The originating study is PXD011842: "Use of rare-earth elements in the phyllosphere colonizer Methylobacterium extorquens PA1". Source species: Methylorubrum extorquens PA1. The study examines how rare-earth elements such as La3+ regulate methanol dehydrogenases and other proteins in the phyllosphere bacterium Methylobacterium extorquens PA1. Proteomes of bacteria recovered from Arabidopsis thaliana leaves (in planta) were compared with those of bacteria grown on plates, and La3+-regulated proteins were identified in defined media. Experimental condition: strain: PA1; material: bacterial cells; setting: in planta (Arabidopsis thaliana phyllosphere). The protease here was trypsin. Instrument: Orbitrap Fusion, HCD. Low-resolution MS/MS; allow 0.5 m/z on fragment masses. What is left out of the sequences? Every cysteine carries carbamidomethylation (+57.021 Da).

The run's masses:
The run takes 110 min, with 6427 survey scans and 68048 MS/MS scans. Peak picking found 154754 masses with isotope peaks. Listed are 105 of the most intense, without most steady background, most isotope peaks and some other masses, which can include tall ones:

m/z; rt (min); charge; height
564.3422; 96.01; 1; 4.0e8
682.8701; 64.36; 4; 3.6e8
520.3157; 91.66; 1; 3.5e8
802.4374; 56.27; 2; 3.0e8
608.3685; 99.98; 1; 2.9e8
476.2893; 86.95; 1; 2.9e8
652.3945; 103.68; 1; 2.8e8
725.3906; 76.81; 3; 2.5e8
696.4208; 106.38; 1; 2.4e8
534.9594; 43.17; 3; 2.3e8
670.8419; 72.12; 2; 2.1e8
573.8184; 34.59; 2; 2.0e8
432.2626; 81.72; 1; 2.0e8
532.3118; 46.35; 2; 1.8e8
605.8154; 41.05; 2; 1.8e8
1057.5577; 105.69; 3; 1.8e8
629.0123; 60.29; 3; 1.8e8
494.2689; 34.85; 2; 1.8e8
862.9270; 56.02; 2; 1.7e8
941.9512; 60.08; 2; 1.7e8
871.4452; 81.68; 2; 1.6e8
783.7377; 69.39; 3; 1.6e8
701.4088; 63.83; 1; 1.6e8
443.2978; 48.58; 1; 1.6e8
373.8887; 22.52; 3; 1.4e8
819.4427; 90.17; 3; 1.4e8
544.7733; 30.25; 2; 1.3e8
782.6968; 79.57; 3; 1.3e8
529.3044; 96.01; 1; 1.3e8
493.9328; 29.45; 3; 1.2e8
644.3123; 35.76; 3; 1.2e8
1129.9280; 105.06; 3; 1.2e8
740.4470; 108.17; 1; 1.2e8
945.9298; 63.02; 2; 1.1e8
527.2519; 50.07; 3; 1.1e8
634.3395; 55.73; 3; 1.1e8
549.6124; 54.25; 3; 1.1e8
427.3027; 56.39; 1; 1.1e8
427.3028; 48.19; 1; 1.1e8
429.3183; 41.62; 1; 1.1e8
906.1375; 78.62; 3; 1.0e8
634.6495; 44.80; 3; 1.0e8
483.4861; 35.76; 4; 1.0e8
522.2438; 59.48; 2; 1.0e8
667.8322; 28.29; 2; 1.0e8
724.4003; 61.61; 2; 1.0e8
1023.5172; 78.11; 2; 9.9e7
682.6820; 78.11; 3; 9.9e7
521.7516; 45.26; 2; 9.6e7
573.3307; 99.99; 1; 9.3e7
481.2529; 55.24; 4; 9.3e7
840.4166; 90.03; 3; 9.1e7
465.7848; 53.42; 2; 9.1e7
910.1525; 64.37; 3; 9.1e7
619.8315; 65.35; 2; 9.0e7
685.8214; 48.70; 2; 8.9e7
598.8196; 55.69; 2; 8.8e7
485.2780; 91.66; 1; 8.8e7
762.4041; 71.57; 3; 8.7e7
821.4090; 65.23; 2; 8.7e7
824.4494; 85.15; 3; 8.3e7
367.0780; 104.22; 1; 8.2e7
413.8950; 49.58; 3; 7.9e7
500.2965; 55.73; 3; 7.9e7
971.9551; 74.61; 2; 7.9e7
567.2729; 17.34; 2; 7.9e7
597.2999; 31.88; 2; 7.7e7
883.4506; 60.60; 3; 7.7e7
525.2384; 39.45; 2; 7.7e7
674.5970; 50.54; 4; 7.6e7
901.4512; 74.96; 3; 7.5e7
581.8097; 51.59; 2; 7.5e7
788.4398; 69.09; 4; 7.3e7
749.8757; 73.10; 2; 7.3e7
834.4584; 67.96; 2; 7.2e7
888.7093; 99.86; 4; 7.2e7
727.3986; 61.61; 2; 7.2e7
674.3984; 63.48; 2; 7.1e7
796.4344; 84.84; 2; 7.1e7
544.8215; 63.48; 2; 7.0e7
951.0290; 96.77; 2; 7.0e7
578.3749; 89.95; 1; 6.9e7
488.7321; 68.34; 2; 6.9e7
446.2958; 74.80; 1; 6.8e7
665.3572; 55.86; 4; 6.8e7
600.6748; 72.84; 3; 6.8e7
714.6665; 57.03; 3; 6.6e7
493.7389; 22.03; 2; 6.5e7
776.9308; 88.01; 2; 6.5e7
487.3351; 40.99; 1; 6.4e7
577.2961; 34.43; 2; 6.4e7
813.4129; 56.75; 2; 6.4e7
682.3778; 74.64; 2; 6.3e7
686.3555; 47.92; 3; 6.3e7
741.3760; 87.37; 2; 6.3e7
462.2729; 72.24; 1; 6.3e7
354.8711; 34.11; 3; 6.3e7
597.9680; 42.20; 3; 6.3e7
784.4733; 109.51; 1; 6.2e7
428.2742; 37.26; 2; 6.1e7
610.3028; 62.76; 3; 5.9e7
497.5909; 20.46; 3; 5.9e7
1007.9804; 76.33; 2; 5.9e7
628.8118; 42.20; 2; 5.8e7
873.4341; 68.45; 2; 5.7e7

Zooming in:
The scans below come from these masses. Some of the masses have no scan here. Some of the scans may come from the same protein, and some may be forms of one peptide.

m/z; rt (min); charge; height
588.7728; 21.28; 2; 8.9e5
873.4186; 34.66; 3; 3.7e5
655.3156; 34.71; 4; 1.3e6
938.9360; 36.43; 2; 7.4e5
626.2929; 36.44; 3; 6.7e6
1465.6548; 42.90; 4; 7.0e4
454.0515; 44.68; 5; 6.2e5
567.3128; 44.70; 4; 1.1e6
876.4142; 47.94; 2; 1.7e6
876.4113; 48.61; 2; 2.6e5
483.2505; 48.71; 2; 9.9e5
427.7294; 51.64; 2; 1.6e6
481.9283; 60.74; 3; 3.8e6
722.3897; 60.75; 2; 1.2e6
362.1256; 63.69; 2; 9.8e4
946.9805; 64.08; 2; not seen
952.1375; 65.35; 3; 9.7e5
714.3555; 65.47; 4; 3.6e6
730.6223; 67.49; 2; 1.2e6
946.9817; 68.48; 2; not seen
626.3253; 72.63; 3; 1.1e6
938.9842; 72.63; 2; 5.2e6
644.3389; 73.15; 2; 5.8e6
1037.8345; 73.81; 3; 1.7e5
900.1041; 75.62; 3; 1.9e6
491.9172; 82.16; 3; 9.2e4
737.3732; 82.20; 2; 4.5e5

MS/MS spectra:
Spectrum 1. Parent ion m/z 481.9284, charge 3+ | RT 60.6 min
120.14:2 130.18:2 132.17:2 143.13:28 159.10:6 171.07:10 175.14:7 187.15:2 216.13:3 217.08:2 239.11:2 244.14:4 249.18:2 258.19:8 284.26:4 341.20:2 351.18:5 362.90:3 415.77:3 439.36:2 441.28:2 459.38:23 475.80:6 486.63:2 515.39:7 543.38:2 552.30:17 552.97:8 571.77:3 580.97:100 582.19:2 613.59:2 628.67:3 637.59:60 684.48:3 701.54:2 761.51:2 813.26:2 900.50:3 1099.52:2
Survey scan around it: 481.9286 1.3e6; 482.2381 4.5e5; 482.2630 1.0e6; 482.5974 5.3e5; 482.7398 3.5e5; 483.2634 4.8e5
Matched peaks: 175.14 -> y1 +R; 515.39 -> y4 +LAR; 258.19 -> y4++; 701.54 -> y6 +AD; 351.18 -> y6++; 415.77 -> y7++ +E; 459.38 -> y8++ +S; 552.30 -> y9++ +W; 580.97 -> y10++ +G; 637.59 -> y11++ +L; 171.07 -> b2 +GL; 284.26 -> b3 +L; 341.20 -> b4 +G; 684.48 -> y6-NH3; 900.50 -> y8-NH3; 543.38 -> y9-H2O++; 571.77 -> y10-H2O++; 143.13 -> a2; 159.10 -> imm. W
Candidate peptides:
  GLLGWSEADLARR, 0.99

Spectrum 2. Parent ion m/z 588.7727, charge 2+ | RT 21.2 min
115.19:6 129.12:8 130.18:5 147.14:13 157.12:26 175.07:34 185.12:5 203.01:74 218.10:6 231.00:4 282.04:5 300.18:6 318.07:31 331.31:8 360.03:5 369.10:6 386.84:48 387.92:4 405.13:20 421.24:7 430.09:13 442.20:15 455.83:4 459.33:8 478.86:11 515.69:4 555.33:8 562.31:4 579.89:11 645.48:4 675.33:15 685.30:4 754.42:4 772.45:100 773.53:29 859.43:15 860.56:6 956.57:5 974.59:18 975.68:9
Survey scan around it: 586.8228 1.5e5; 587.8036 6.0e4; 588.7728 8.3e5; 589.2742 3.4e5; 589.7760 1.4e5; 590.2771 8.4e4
Matched peaks: 147.14 -> y1 +K; 218.10 -> y2 +A; 331.31 -> y3 +L; 459.33 -> y4 +Q; 675.33 -> y6 +SE; 772.45 -> y7 +P; 386.84 -> y7++; 859.43 -> y8 +S; 430.09 -> y8++; 974.59 -> y9 +D; 203.01 -> b2 +SD; 318.07 -> b3 +D; 405.13 -> b4 +S; 129.12 -> y1-H2O; 442.20 -> y4-NH3; 754.42 -> y7-H2O; 421.24 -> y8-H2O++; 956.57 -> y9-H2O; 478.86 -> y9-H2O++; 185.12 -> b2-H2O; 300.18 -> b3-H2O; 175.07 -> a2; 579.89 -> p-H2O++; 773.53 -> y7 isotope; 860.56 -> y8 isotope; 975.68 -> y9 isotope
Candidate peptides:
  SDDSPSEQLAK, 0.99

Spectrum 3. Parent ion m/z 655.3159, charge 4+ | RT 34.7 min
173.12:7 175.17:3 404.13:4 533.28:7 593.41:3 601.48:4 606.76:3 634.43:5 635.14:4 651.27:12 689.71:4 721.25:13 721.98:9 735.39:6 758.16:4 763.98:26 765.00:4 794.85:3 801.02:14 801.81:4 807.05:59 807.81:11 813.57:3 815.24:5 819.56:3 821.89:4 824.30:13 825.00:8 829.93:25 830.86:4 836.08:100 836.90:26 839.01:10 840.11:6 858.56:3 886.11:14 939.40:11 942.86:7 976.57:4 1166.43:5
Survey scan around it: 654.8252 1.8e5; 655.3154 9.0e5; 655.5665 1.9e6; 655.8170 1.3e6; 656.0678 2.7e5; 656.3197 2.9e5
Matched peaks: 175.17 -> y1 +R; 404.13 -> y3 +ND; 533.28 -> y4 +E; 634.43 -> y5 +T; 735.39 -> y6 +T; 976.57 -> y8 +QL; 824.30 -> y14++; 939.40 -> y17++ +GGD; 721.25 -> y19+++ +QR; 763.98 -> y20+++ +Q; 807.05 -> y21+++ +E; 836.08 -> y22+++ +S; 821.89 -> b15++; 886.11 -> b16++ +Q; 942.86 -> b17++ +L; 801.02 -> y21-H2O+++; 829.93 -> y22-H2O+++; 173.12 -> a2; 651.27 -> p-H2O++++
Candidate peptides:
  LSEQQRGGDEGTRLDQLTTENDR, 0.99

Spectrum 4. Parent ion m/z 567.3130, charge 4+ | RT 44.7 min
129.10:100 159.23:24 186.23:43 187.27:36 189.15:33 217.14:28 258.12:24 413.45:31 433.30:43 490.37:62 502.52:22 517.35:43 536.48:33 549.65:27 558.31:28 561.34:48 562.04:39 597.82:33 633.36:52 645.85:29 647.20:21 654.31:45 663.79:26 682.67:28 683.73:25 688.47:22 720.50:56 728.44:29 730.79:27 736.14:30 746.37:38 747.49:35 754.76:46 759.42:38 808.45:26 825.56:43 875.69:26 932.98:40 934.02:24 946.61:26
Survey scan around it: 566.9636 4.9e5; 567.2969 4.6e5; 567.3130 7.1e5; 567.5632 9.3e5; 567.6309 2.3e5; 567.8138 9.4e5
Matched peaks: 728.44 -> y7; 825.56 -> y8 +P; 413.45 -> y8++; 597.82 -> y11++ +LKK; 654.31 -> y12++ +I; 754.76 -> y14++ +AE; 875.69 -> y16++ +EI; 186.23 -> b2 +GK; 517.35 -> b5 +SED; 759.42 -> b7 +EI; 808.45 -> y8-NH3; 932.98 -> y17++ or b17++
Candidate peptides:
  GKSEDEIAEILKKPPTKPSQA, 0.99

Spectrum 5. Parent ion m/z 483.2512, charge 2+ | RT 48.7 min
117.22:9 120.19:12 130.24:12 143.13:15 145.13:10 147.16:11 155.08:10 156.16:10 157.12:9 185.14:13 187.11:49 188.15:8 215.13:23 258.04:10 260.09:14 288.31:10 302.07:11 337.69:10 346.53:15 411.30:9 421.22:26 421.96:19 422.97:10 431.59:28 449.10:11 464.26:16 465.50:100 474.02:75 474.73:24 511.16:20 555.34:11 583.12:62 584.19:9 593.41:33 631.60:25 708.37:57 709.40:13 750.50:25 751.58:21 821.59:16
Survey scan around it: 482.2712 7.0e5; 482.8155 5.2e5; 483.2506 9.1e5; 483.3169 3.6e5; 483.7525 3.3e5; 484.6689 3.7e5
Matched peaks: 147.16 -> y1 +K; 260.09 -> y2 +I; 464.26 -> y4 +GF; 593.41 -> y5 +E; 708.37 -> y6 +D; 821.59 -> y7 +L; 411.30 -> y7++; 145.13 -> b2 +SG; 258.04 -> b3 +L; 117.22 -> a2; 474.02 -> p-H2O++; 120.19 -> imm. F; 709.40 -> y6 isotope
Candidate peptides:
  SGLDEGFIK, 0.99

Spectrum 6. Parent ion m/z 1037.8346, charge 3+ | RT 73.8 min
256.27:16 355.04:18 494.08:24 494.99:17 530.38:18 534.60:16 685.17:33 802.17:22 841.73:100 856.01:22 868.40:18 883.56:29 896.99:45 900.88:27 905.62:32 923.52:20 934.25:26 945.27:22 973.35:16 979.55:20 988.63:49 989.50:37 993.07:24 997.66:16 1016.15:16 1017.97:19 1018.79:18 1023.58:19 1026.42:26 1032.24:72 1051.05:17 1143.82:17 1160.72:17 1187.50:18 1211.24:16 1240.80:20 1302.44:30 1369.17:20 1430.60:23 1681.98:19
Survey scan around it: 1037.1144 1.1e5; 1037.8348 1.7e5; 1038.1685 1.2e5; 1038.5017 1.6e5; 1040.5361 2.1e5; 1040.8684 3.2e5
Matched peaks: none
Candidate peptides: not identified

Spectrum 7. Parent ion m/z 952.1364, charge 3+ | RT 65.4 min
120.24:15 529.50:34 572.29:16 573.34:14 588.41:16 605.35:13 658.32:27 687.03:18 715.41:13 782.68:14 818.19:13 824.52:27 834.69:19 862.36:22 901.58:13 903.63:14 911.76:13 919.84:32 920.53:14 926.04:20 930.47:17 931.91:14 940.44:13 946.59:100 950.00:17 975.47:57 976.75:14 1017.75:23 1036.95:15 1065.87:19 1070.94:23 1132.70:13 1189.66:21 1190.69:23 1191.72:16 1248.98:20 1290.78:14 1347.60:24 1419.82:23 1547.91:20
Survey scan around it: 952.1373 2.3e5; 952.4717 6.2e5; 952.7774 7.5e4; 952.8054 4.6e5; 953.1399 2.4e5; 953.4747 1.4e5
Matched peaks: 930.47 -> y9; 1017.75 -> y10 +S; 1132.70 -> y11 +D; 1189.66 -> y12 +G; 1290.78 -> y13 +T; 1347.60 -> y14 +G; 1547.91 -> y16 +EA; 940.44 -> y19++ +KGF; 529.50 -> b5; 658.32 -> b6 +E; 862.36 -> b8 +GF; 975.47 -> b9 +I; 919.84 -> b18++; 1248.98 -> b25++; 1419.82 -> b13-NH3; 824.52 -> b16-H2O++; 715.41 -> y6 or b7; 1070.94 -> y21++ or b22++; 120.24 -> imm. F
Candidate peptides:
  RSGLDEGFIKGFEAGTGDSASGQVEALR, 0.99

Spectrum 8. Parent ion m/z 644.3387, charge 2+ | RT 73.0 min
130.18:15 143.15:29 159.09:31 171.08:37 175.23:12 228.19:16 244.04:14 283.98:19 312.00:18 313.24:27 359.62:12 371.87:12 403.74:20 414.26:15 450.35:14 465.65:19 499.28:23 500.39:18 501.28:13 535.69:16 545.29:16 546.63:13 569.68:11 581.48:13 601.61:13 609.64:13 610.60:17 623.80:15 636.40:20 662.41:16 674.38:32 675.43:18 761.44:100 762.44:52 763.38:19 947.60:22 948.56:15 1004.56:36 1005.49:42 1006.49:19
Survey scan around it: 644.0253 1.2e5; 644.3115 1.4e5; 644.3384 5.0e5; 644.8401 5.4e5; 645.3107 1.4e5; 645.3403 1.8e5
Relative to scan 1, this peptide measures about 156.10 Da lighter. Recurring here: scan 1's b2, b3 and y1. Moved by the same mass: scan 1's y6 to 545.29 (y5 here).
Matched peaks: 175.23 -> y1 +R; 545.29 -> y5; 674.38 -> y6 +E; 761.44 -> y7 +S; 947.60 -> y8 +W; 1004.56 -> y9 +G; 171.08 -> b2 +GL; 283.98 -> b3 +L; 228.19 -> y2-H2O; 143.15 -> a2; 313.24 -> a4; 499.28 -> a5; 159.09 -> imm. W; 675.43 -> y6 isotope; 762.44 -> y7 isotope; 948.56 -> y8 isotope
Candidate peptides:
  GLLGWSEADLAR, 0.99

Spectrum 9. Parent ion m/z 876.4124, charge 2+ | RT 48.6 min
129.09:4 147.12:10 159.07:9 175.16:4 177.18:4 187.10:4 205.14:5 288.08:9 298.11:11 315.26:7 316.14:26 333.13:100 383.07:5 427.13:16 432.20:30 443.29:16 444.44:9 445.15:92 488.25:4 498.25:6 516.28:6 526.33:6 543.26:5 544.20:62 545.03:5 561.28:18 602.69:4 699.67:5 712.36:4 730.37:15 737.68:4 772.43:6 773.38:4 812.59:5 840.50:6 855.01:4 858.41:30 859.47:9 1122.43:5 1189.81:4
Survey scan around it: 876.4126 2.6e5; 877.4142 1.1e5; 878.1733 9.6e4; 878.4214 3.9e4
Matched peaks: 175.16 -> y1 +R; 288.08 -> y2 +L; 488.25 -> y4 +EA; 772.43 -> y7 +GQV; 205.14 -> b2 +GF; 187.10 -> b2-H2O; 316.14 -> b3-H2O; 177.18 -> a2
Candidate peptides:
  GFEAGTGDSASGQVEALR, 0.90

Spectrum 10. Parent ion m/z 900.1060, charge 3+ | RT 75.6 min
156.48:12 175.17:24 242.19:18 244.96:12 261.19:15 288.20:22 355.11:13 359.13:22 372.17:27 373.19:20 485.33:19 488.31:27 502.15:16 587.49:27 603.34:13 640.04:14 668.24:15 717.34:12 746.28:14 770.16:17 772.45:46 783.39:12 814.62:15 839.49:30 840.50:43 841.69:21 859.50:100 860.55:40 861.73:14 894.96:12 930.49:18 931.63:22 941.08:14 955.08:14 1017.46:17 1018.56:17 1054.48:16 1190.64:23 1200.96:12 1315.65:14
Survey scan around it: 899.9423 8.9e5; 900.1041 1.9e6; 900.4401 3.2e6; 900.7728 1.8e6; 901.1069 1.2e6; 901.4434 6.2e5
Against scan 7, the neutral mass is about 156.09 Da lighter. Shared peaks include that scan's y9 and y10. Shifted by that mass: that scan's b6 to 502.15 (b5 here).
Matched peaks: 175.17 -> y1 +R; 288.20 -> y2 +L; 359.13 -> y3 +A; 488.31 -> y4 +E; 587.49 -> y5 +V; 772.45 -> y7 +GQ; 859.50 -> y8 +S; 930.49 -> y9 +A; 1017.46 -> y10 +S; 814.62 -> y24+++; 502.15 -> b5; 931.63 -> y19-H2O++; 355.11 -> b4-H2O; 746.28 -> b15-H2O++; 955.08 -> b20-H2O++; 860.55 -> y8 isotope
Candidate peptides:
  SGLDEGFIKGFEAGTGDSASGQVEALR, 0.90

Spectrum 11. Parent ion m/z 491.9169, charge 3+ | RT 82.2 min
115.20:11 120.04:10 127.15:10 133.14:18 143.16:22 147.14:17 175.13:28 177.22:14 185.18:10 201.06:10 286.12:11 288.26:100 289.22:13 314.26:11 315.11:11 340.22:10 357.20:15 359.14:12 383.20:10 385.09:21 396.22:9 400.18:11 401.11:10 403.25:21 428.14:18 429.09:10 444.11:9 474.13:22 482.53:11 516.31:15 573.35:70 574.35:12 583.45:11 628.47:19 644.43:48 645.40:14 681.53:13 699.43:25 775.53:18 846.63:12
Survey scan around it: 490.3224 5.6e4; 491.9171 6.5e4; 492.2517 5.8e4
Matched peaks: 175.13 -> y1 +R; 288.26 -> y2 +L; 403.25 -> y3 +D; 516.31 -> y4 +L; 573.35 -> y5 +G; 644.43 -> y6 +A; 775.53 -> y7 +M; 846.63 -> y8 +A; 143.16 -> b2 +AA; 315.11 -> b4 +GD; 628.47 -> b7 +LAE; 699.43 -> b8 +A; 115.20 -> a2; 574.35 -> y5 isotope; 645.40 -> y6 isotope
Candidate peptides:
  AAGDLAEAMAGLDLR, 0.99

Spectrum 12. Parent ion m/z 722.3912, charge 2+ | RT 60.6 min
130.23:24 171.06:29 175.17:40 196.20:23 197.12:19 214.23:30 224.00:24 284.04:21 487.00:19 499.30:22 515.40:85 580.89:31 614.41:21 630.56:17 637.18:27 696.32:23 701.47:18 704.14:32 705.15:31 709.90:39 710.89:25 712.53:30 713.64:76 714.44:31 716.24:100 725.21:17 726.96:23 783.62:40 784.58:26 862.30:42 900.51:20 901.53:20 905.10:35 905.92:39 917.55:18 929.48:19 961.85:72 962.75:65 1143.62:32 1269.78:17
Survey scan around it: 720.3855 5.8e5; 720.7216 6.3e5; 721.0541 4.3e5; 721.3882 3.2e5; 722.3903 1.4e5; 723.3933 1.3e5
Same neutral mass as scan 1, in a different charge state and at about the same time. The peaks in common include that scan's b2, b3, y1, y4, y6 and y10++.
Matched peaks: 175.17 -> y1 +R; 515.40 -> y4 +LAR; 630.56 -> y5 +D; 701.47 -> y6 +A; 917.55 -> y8 +SE; 580.89 -> y10++ +GW; 171.06 -> b2 +GL; 284.04 -> b3 +L; 614.41 -> b6 +GWS; 929.48 -> b9 +EAD; 1269.78 -> b12 +LAR; 900.51 -> y8-NH3; 725.21 -> b7-H2O; 499.30 -> a5; 901.53 -> a9; 713.64 -> p-H2O++
Candidate peptides:
  GLLGWSEADLARR, 0.99

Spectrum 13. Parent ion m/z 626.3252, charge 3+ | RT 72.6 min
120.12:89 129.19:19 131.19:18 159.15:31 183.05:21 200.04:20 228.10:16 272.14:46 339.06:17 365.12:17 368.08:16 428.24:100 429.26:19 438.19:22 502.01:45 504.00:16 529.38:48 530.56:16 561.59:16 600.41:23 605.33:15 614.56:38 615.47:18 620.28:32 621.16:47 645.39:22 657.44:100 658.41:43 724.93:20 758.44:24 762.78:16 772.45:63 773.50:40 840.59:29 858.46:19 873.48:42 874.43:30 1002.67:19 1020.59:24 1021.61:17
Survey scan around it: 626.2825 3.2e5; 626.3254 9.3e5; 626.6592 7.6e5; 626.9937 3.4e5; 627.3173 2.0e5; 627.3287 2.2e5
Matched peaks: 428.24 -> y4; 529.38 -> y5 +T; 600.41 -> y6 +A; 657.44 -> y7 +G; 772.45 -> y8 +D; 873.48 -> y9 +T; 1020.59 -> y10 +F; 159.15 -> b2 +SA; 272.14 -> b3 +L; 758.44 -> b8; 131.19 -> a2; 645.39 -> b7 or y13++; 620.28 -> p-H2O+++; 120.12 -> imm. F; 530.56 -> y5 isotope; 658.41 -> y7 isotope; 773.50 -> y8 isotope; 1021.61 -> y10 isotope
Candidate peptides:
  SALMQGGIVFTDGATPGVR, 0.99

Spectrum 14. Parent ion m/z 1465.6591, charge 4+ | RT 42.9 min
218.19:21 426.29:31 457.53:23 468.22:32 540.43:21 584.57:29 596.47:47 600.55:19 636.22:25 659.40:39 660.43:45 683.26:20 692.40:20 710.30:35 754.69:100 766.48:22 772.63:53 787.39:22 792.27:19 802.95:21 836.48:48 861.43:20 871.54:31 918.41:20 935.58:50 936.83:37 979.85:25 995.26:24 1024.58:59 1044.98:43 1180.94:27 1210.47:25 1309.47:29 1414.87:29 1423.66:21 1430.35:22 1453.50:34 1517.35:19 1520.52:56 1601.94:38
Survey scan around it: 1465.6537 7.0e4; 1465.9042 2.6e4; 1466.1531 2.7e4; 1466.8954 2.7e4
Matched peaks: none
Candidate peptides: no reliable match

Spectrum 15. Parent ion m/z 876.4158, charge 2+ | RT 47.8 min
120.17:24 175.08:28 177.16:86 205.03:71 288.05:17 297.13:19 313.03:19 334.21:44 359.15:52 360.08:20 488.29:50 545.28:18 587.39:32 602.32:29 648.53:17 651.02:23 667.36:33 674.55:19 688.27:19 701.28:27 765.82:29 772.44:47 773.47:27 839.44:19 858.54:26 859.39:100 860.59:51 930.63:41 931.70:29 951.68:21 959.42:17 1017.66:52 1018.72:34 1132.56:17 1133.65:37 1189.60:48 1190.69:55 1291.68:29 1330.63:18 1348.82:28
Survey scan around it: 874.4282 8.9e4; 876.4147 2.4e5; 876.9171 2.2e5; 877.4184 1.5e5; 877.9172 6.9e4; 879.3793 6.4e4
Same precursor as scan 9. Recurring here: scan 9's b2, y1, y2, y4 and y7.
Matched peaks: 175.08 -> y1 +R; 288.05 -> y2 +L; 359.15 -> y3 +A; 488.29 -> y4 +E; 587.39 -> y5 +V; 772.44 -> y7 +GQ; 859.39 -> y8 +S; 930.63 -> y9 +A; 1017.66 -> y10 +S; 1132.56 -> y11 +D; 1189.60 -> y12 +G; 674.55 -> y14++ +GT; 205.03 -> b2 +GF; 334.21 -> b3 +E; 1330.63 -> y14-NH3; 545.28 -> b6-H2O; 602.32 -> b7-H2O; 177.16 -> a2; 120.17 -> imm. F; 773.47 -> y7 isotope; 860.59 -> y8 isotope; 931.70 -> y9 isotope; 1018.72 -> y10 isotope
Candidate peptides:
  GFEAGTGDSASGQVEALR, 0.99

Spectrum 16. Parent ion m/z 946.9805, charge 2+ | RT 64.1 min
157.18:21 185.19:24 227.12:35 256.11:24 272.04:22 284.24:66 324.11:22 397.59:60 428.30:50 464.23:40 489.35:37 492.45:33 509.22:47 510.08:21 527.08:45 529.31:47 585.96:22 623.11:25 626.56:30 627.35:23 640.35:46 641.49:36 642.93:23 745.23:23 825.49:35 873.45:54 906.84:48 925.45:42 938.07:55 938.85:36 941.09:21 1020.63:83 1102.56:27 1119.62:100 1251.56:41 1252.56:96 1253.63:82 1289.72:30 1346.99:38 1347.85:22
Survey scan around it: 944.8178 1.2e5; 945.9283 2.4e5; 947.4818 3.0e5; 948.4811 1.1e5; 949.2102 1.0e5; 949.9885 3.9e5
Compared with scan 13, this peptide measures about 15.99 Da heavier. Shared peaks include scan 13's b3, y4, y5, y9 and y10.
Matched peaks: 428.30 -> y4; 529.31 -> y5 +T; 873.45 -> y9; 1020.63 -> y10 +F; 1119.62 -> y11 +V; 1289.72 -> y13 +GI; 272.04 -> b3 +SAL; 157.18 -> y1-H2O; 256.11 -> y2-H2O; 1102.56 -> y11-NH3; 938.07 -> p-H2O++
Candidate peptides:
  SALM(ox)QGGIVFTDGATPGVR, 0.90

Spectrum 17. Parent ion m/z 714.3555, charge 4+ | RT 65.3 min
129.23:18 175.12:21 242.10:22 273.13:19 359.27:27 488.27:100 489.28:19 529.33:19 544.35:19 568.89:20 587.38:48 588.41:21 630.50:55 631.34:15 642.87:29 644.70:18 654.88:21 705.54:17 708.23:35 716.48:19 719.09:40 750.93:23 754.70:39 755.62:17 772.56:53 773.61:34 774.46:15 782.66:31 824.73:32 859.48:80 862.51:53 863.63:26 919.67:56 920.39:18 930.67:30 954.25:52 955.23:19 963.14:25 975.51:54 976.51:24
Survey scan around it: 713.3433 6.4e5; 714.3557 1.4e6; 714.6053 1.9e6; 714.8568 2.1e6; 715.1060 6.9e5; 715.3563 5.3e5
The same neutral mass as scan 7, in a different charge state and at about the same time. The peaks in common include that scan's b5, b9, b18++ and y9.
Matched peaks: 175.12 -> y1 +R; 359.27 -> y3 +AL; 488.27 -> y4 +E; 587.38 -> y5 +V; 772.56 -> y7 +GQ; 859.48 -> y8 +S; 930.67 -> y9 +A; 529.33 -> b5; 975.51 -> b9; 719.09 -> b13++; 754.70 -> b14++ +A; 919.67 -> b18++; 963.14 -> b19++ +S; 129.23 -> a1; 273.13 -> a3; 489.28 -> y4 isotope; 588.41 -> y5 isotope; 773.61 -> y7 isotope; 976.51 -> b9 isotope
Candidate peptides:
  RSGLDEGFIKGFEAGTGDSASGQVEALR, 0.99

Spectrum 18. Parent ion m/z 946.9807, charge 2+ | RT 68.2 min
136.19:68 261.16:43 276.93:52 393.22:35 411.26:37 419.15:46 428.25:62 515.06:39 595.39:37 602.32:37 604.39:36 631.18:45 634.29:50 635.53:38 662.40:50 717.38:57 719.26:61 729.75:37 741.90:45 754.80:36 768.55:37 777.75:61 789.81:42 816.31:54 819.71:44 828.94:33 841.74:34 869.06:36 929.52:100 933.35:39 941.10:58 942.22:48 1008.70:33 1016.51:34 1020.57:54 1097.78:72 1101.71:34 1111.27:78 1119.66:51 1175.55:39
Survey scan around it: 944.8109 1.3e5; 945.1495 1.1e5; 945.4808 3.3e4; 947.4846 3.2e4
The same precursor as scan 16, but 4 min later. The peaks in common include scan 16's y4, y10 and y11.
Matched peaks: 428.25 -> y4; 1020.57 -> y10; 1119.66 -> y11 +V; 419.15 -> b4; 604.39 -> b6 +QG
Candidate peptides:
  SALM(ox)QGGIVFTDGATPGVR, 0.90

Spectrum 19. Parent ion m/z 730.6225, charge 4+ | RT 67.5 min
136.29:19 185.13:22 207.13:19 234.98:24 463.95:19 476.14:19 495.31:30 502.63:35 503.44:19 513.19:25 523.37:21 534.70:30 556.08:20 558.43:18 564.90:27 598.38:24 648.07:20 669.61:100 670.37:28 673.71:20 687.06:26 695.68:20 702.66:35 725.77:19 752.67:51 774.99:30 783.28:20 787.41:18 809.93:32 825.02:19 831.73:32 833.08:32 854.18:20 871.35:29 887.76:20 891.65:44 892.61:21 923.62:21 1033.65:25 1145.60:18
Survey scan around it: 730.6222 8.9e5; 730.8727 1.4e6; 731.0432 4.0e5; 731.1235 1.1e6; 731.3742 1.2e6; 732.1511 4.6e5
Matched peaks: none
Candidate peptides: unknown

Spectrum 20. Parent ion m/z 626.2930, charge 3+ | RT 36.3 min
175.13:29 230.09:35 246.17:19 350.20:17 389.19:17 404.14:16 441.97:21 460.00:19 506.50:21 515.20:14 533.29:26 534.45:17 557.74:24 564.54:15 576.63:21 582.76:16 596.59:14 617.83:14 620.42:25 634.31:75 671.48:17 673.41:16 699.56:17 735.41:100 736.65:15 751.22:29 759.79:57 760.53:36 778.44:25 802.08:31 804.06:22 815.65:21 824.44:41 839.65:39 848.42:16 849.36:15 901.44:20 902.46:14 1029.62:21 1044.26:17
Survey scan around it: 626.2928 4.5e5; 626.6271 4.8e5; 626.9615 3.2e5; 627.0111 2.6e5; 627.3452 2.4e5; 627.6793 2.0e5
Against scan 3, the neutral mass is about 741.38 Da lighter. Shared peaks include that scan's y1, y3, y4, y5, y6 and y14++.
Matched peaks: 175.13 -> y1 +R; 404.14 -> y3 +ND; 533.29 -> y4 +E; 634.31 -> y5 +T; 735.41 -> y6 +T; 848.42 -> y7 +L; 759.79 -> y13++; 824.44 -> y14++ +E; 230.09 -> b3 +GGD; 901.44 -> b9; 1029.62 -> b10 +Q; 815.65 -> y14-H2O++; 506.50 -> b10-H2O++; 515.20 -> b10++ or y4-H2O; 620.42 -> p-H2O+++; 902.46 -> b9 isotope
Candidate peptides:
  GGDEGTRLDQLTTENDR, 0.99

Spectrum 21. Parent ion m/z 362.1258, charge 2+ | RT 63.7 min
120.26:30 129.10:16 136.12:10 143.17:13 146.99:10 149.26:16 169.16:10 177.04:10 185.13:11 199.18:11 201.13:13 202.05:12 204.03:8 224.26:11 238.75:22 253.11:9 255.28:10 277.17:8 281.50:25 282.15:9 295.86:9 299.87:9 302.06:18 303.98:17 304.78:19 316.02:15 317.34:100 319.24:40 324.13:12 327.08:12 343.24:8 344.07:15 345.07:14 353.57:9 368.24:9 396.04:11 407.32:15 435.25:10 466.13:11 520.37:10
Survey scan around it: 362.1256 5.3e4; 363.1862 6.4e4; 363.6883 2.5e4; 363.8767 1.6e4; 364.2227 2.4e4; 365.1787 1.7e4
Matched peaks: none
Candidate peptides: unidentified

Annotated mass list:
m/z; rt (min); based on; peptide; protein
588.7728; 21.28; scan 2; SDDSPSEQLAK; Uncharacterized protein (A0A2N9AZ30)
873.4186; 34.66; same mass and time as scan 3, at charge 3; LSEQQRGGDEGTRLDQLTTENDR; Uncharacterized protein (A0A1P8QJT1)
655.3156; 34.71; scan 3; LSEQQRGGDEGTRLDQLTTENDR; Uncharacterized protein (A0A1P8QJT1)
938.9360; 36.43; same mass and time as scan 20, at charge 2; GGDEGTRLDQLTTENDR; Uncharacterized protein (A0A1P8QJT1)
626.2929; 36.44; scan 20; GGDEGTRLDQLTTENDR; Uncharacterized protein (A0A1P8QJT1)
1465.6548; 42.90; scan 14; not assigned; -
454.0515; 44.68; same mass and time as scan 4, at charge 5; GKSEDEIAEILKKPPTKPSQA; Uncharacterized protein (A0A2N9AZ30)
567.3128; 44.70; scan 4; GKSEDEIAEILKKPPTKPSQA; Uncharacterized protein (A0A2N9AZ30)
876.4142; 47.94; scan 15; GFEAGTGDSASGQVEALR; Uncharacterized protein (A0A1P8QJT1)
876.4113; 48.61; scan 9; GFEAGTGDSASGQVEALR; Uncharacterized protein (A0A1P8QJT1)
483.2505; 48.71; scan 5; SGLDEGFIK; Uncharacterized protein (A0A1P8QJT1)
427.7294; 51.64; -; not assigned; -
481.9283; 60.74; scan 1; GLLGWSEADLARR; Uncharacterized protein (A0A1P8QJT1)
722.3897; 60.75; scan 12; GLLGWSEADLARR; Uncharacterized protein (A0A1P8QJT1)
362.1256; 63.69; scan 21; not assigned; -
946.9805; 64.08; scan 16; SALM(ox)QGGIVFTDGATPGVR; Uncharacterized protein (A0A1P8QJT1)
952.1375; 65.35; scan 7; RSGLDEGFIKGFEAGTGDSASGQVEALR; Uncharacterized protein (A0A1P8QJT1)
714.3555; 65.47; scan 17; RSGLDEGFIKGFEAGTGDSASGQVEALR; Uncharacterized protein (A0A1P8QJT1)
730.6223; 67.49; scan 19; not assigned; -
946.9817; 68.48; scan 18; SALM(ox)QGGIVFTDGATPGVR; Uncharacterized protein (A0A1P8QJT1)
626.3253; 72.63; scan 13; SALMQGGIVFTDGATPGVR; Uncharacterized protein (A0A1P8QJT1)
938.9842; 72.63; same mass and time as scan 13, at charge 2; SALMQGGIVFTDGATPGVR; Uncharacterized protein (A0A1P8QJT1)
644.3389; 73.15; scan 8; GLLGWSEADLAR; Uncharacterized protein (A0A1P8QJT1)
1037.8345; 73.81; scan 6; not assigned; -
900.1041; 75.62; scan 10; SGLDEGFIKGFEAGTGDSASGQVEALR; Uncharacterized protein (A0A1P8QJT1)
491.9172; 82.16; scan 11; AAGDLAEAMAGLDLR; cysH
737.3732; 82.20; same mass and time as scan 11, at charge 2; AAGDLAEAMAGLDLR; cysH

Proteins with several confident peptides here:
- Scans 1, 3, 5, 7, 8, 9, 10, 12, 13, 15, 16, 17, 18 and 20: 9 peptides of Uncharacterized protein (TK0001_5214, A0A1P8QJT1, Methylorubrum extorquens). These scans cover residues 11-92 of its 92 residues.
- Scans 2 and 4: 2 peptides of Uncharacterized protein (KEC54_02080, A0A2N9AZ30, Methylorubrum extorquens). These scans cover residues 2-12 and 44-64 of its 64 residues.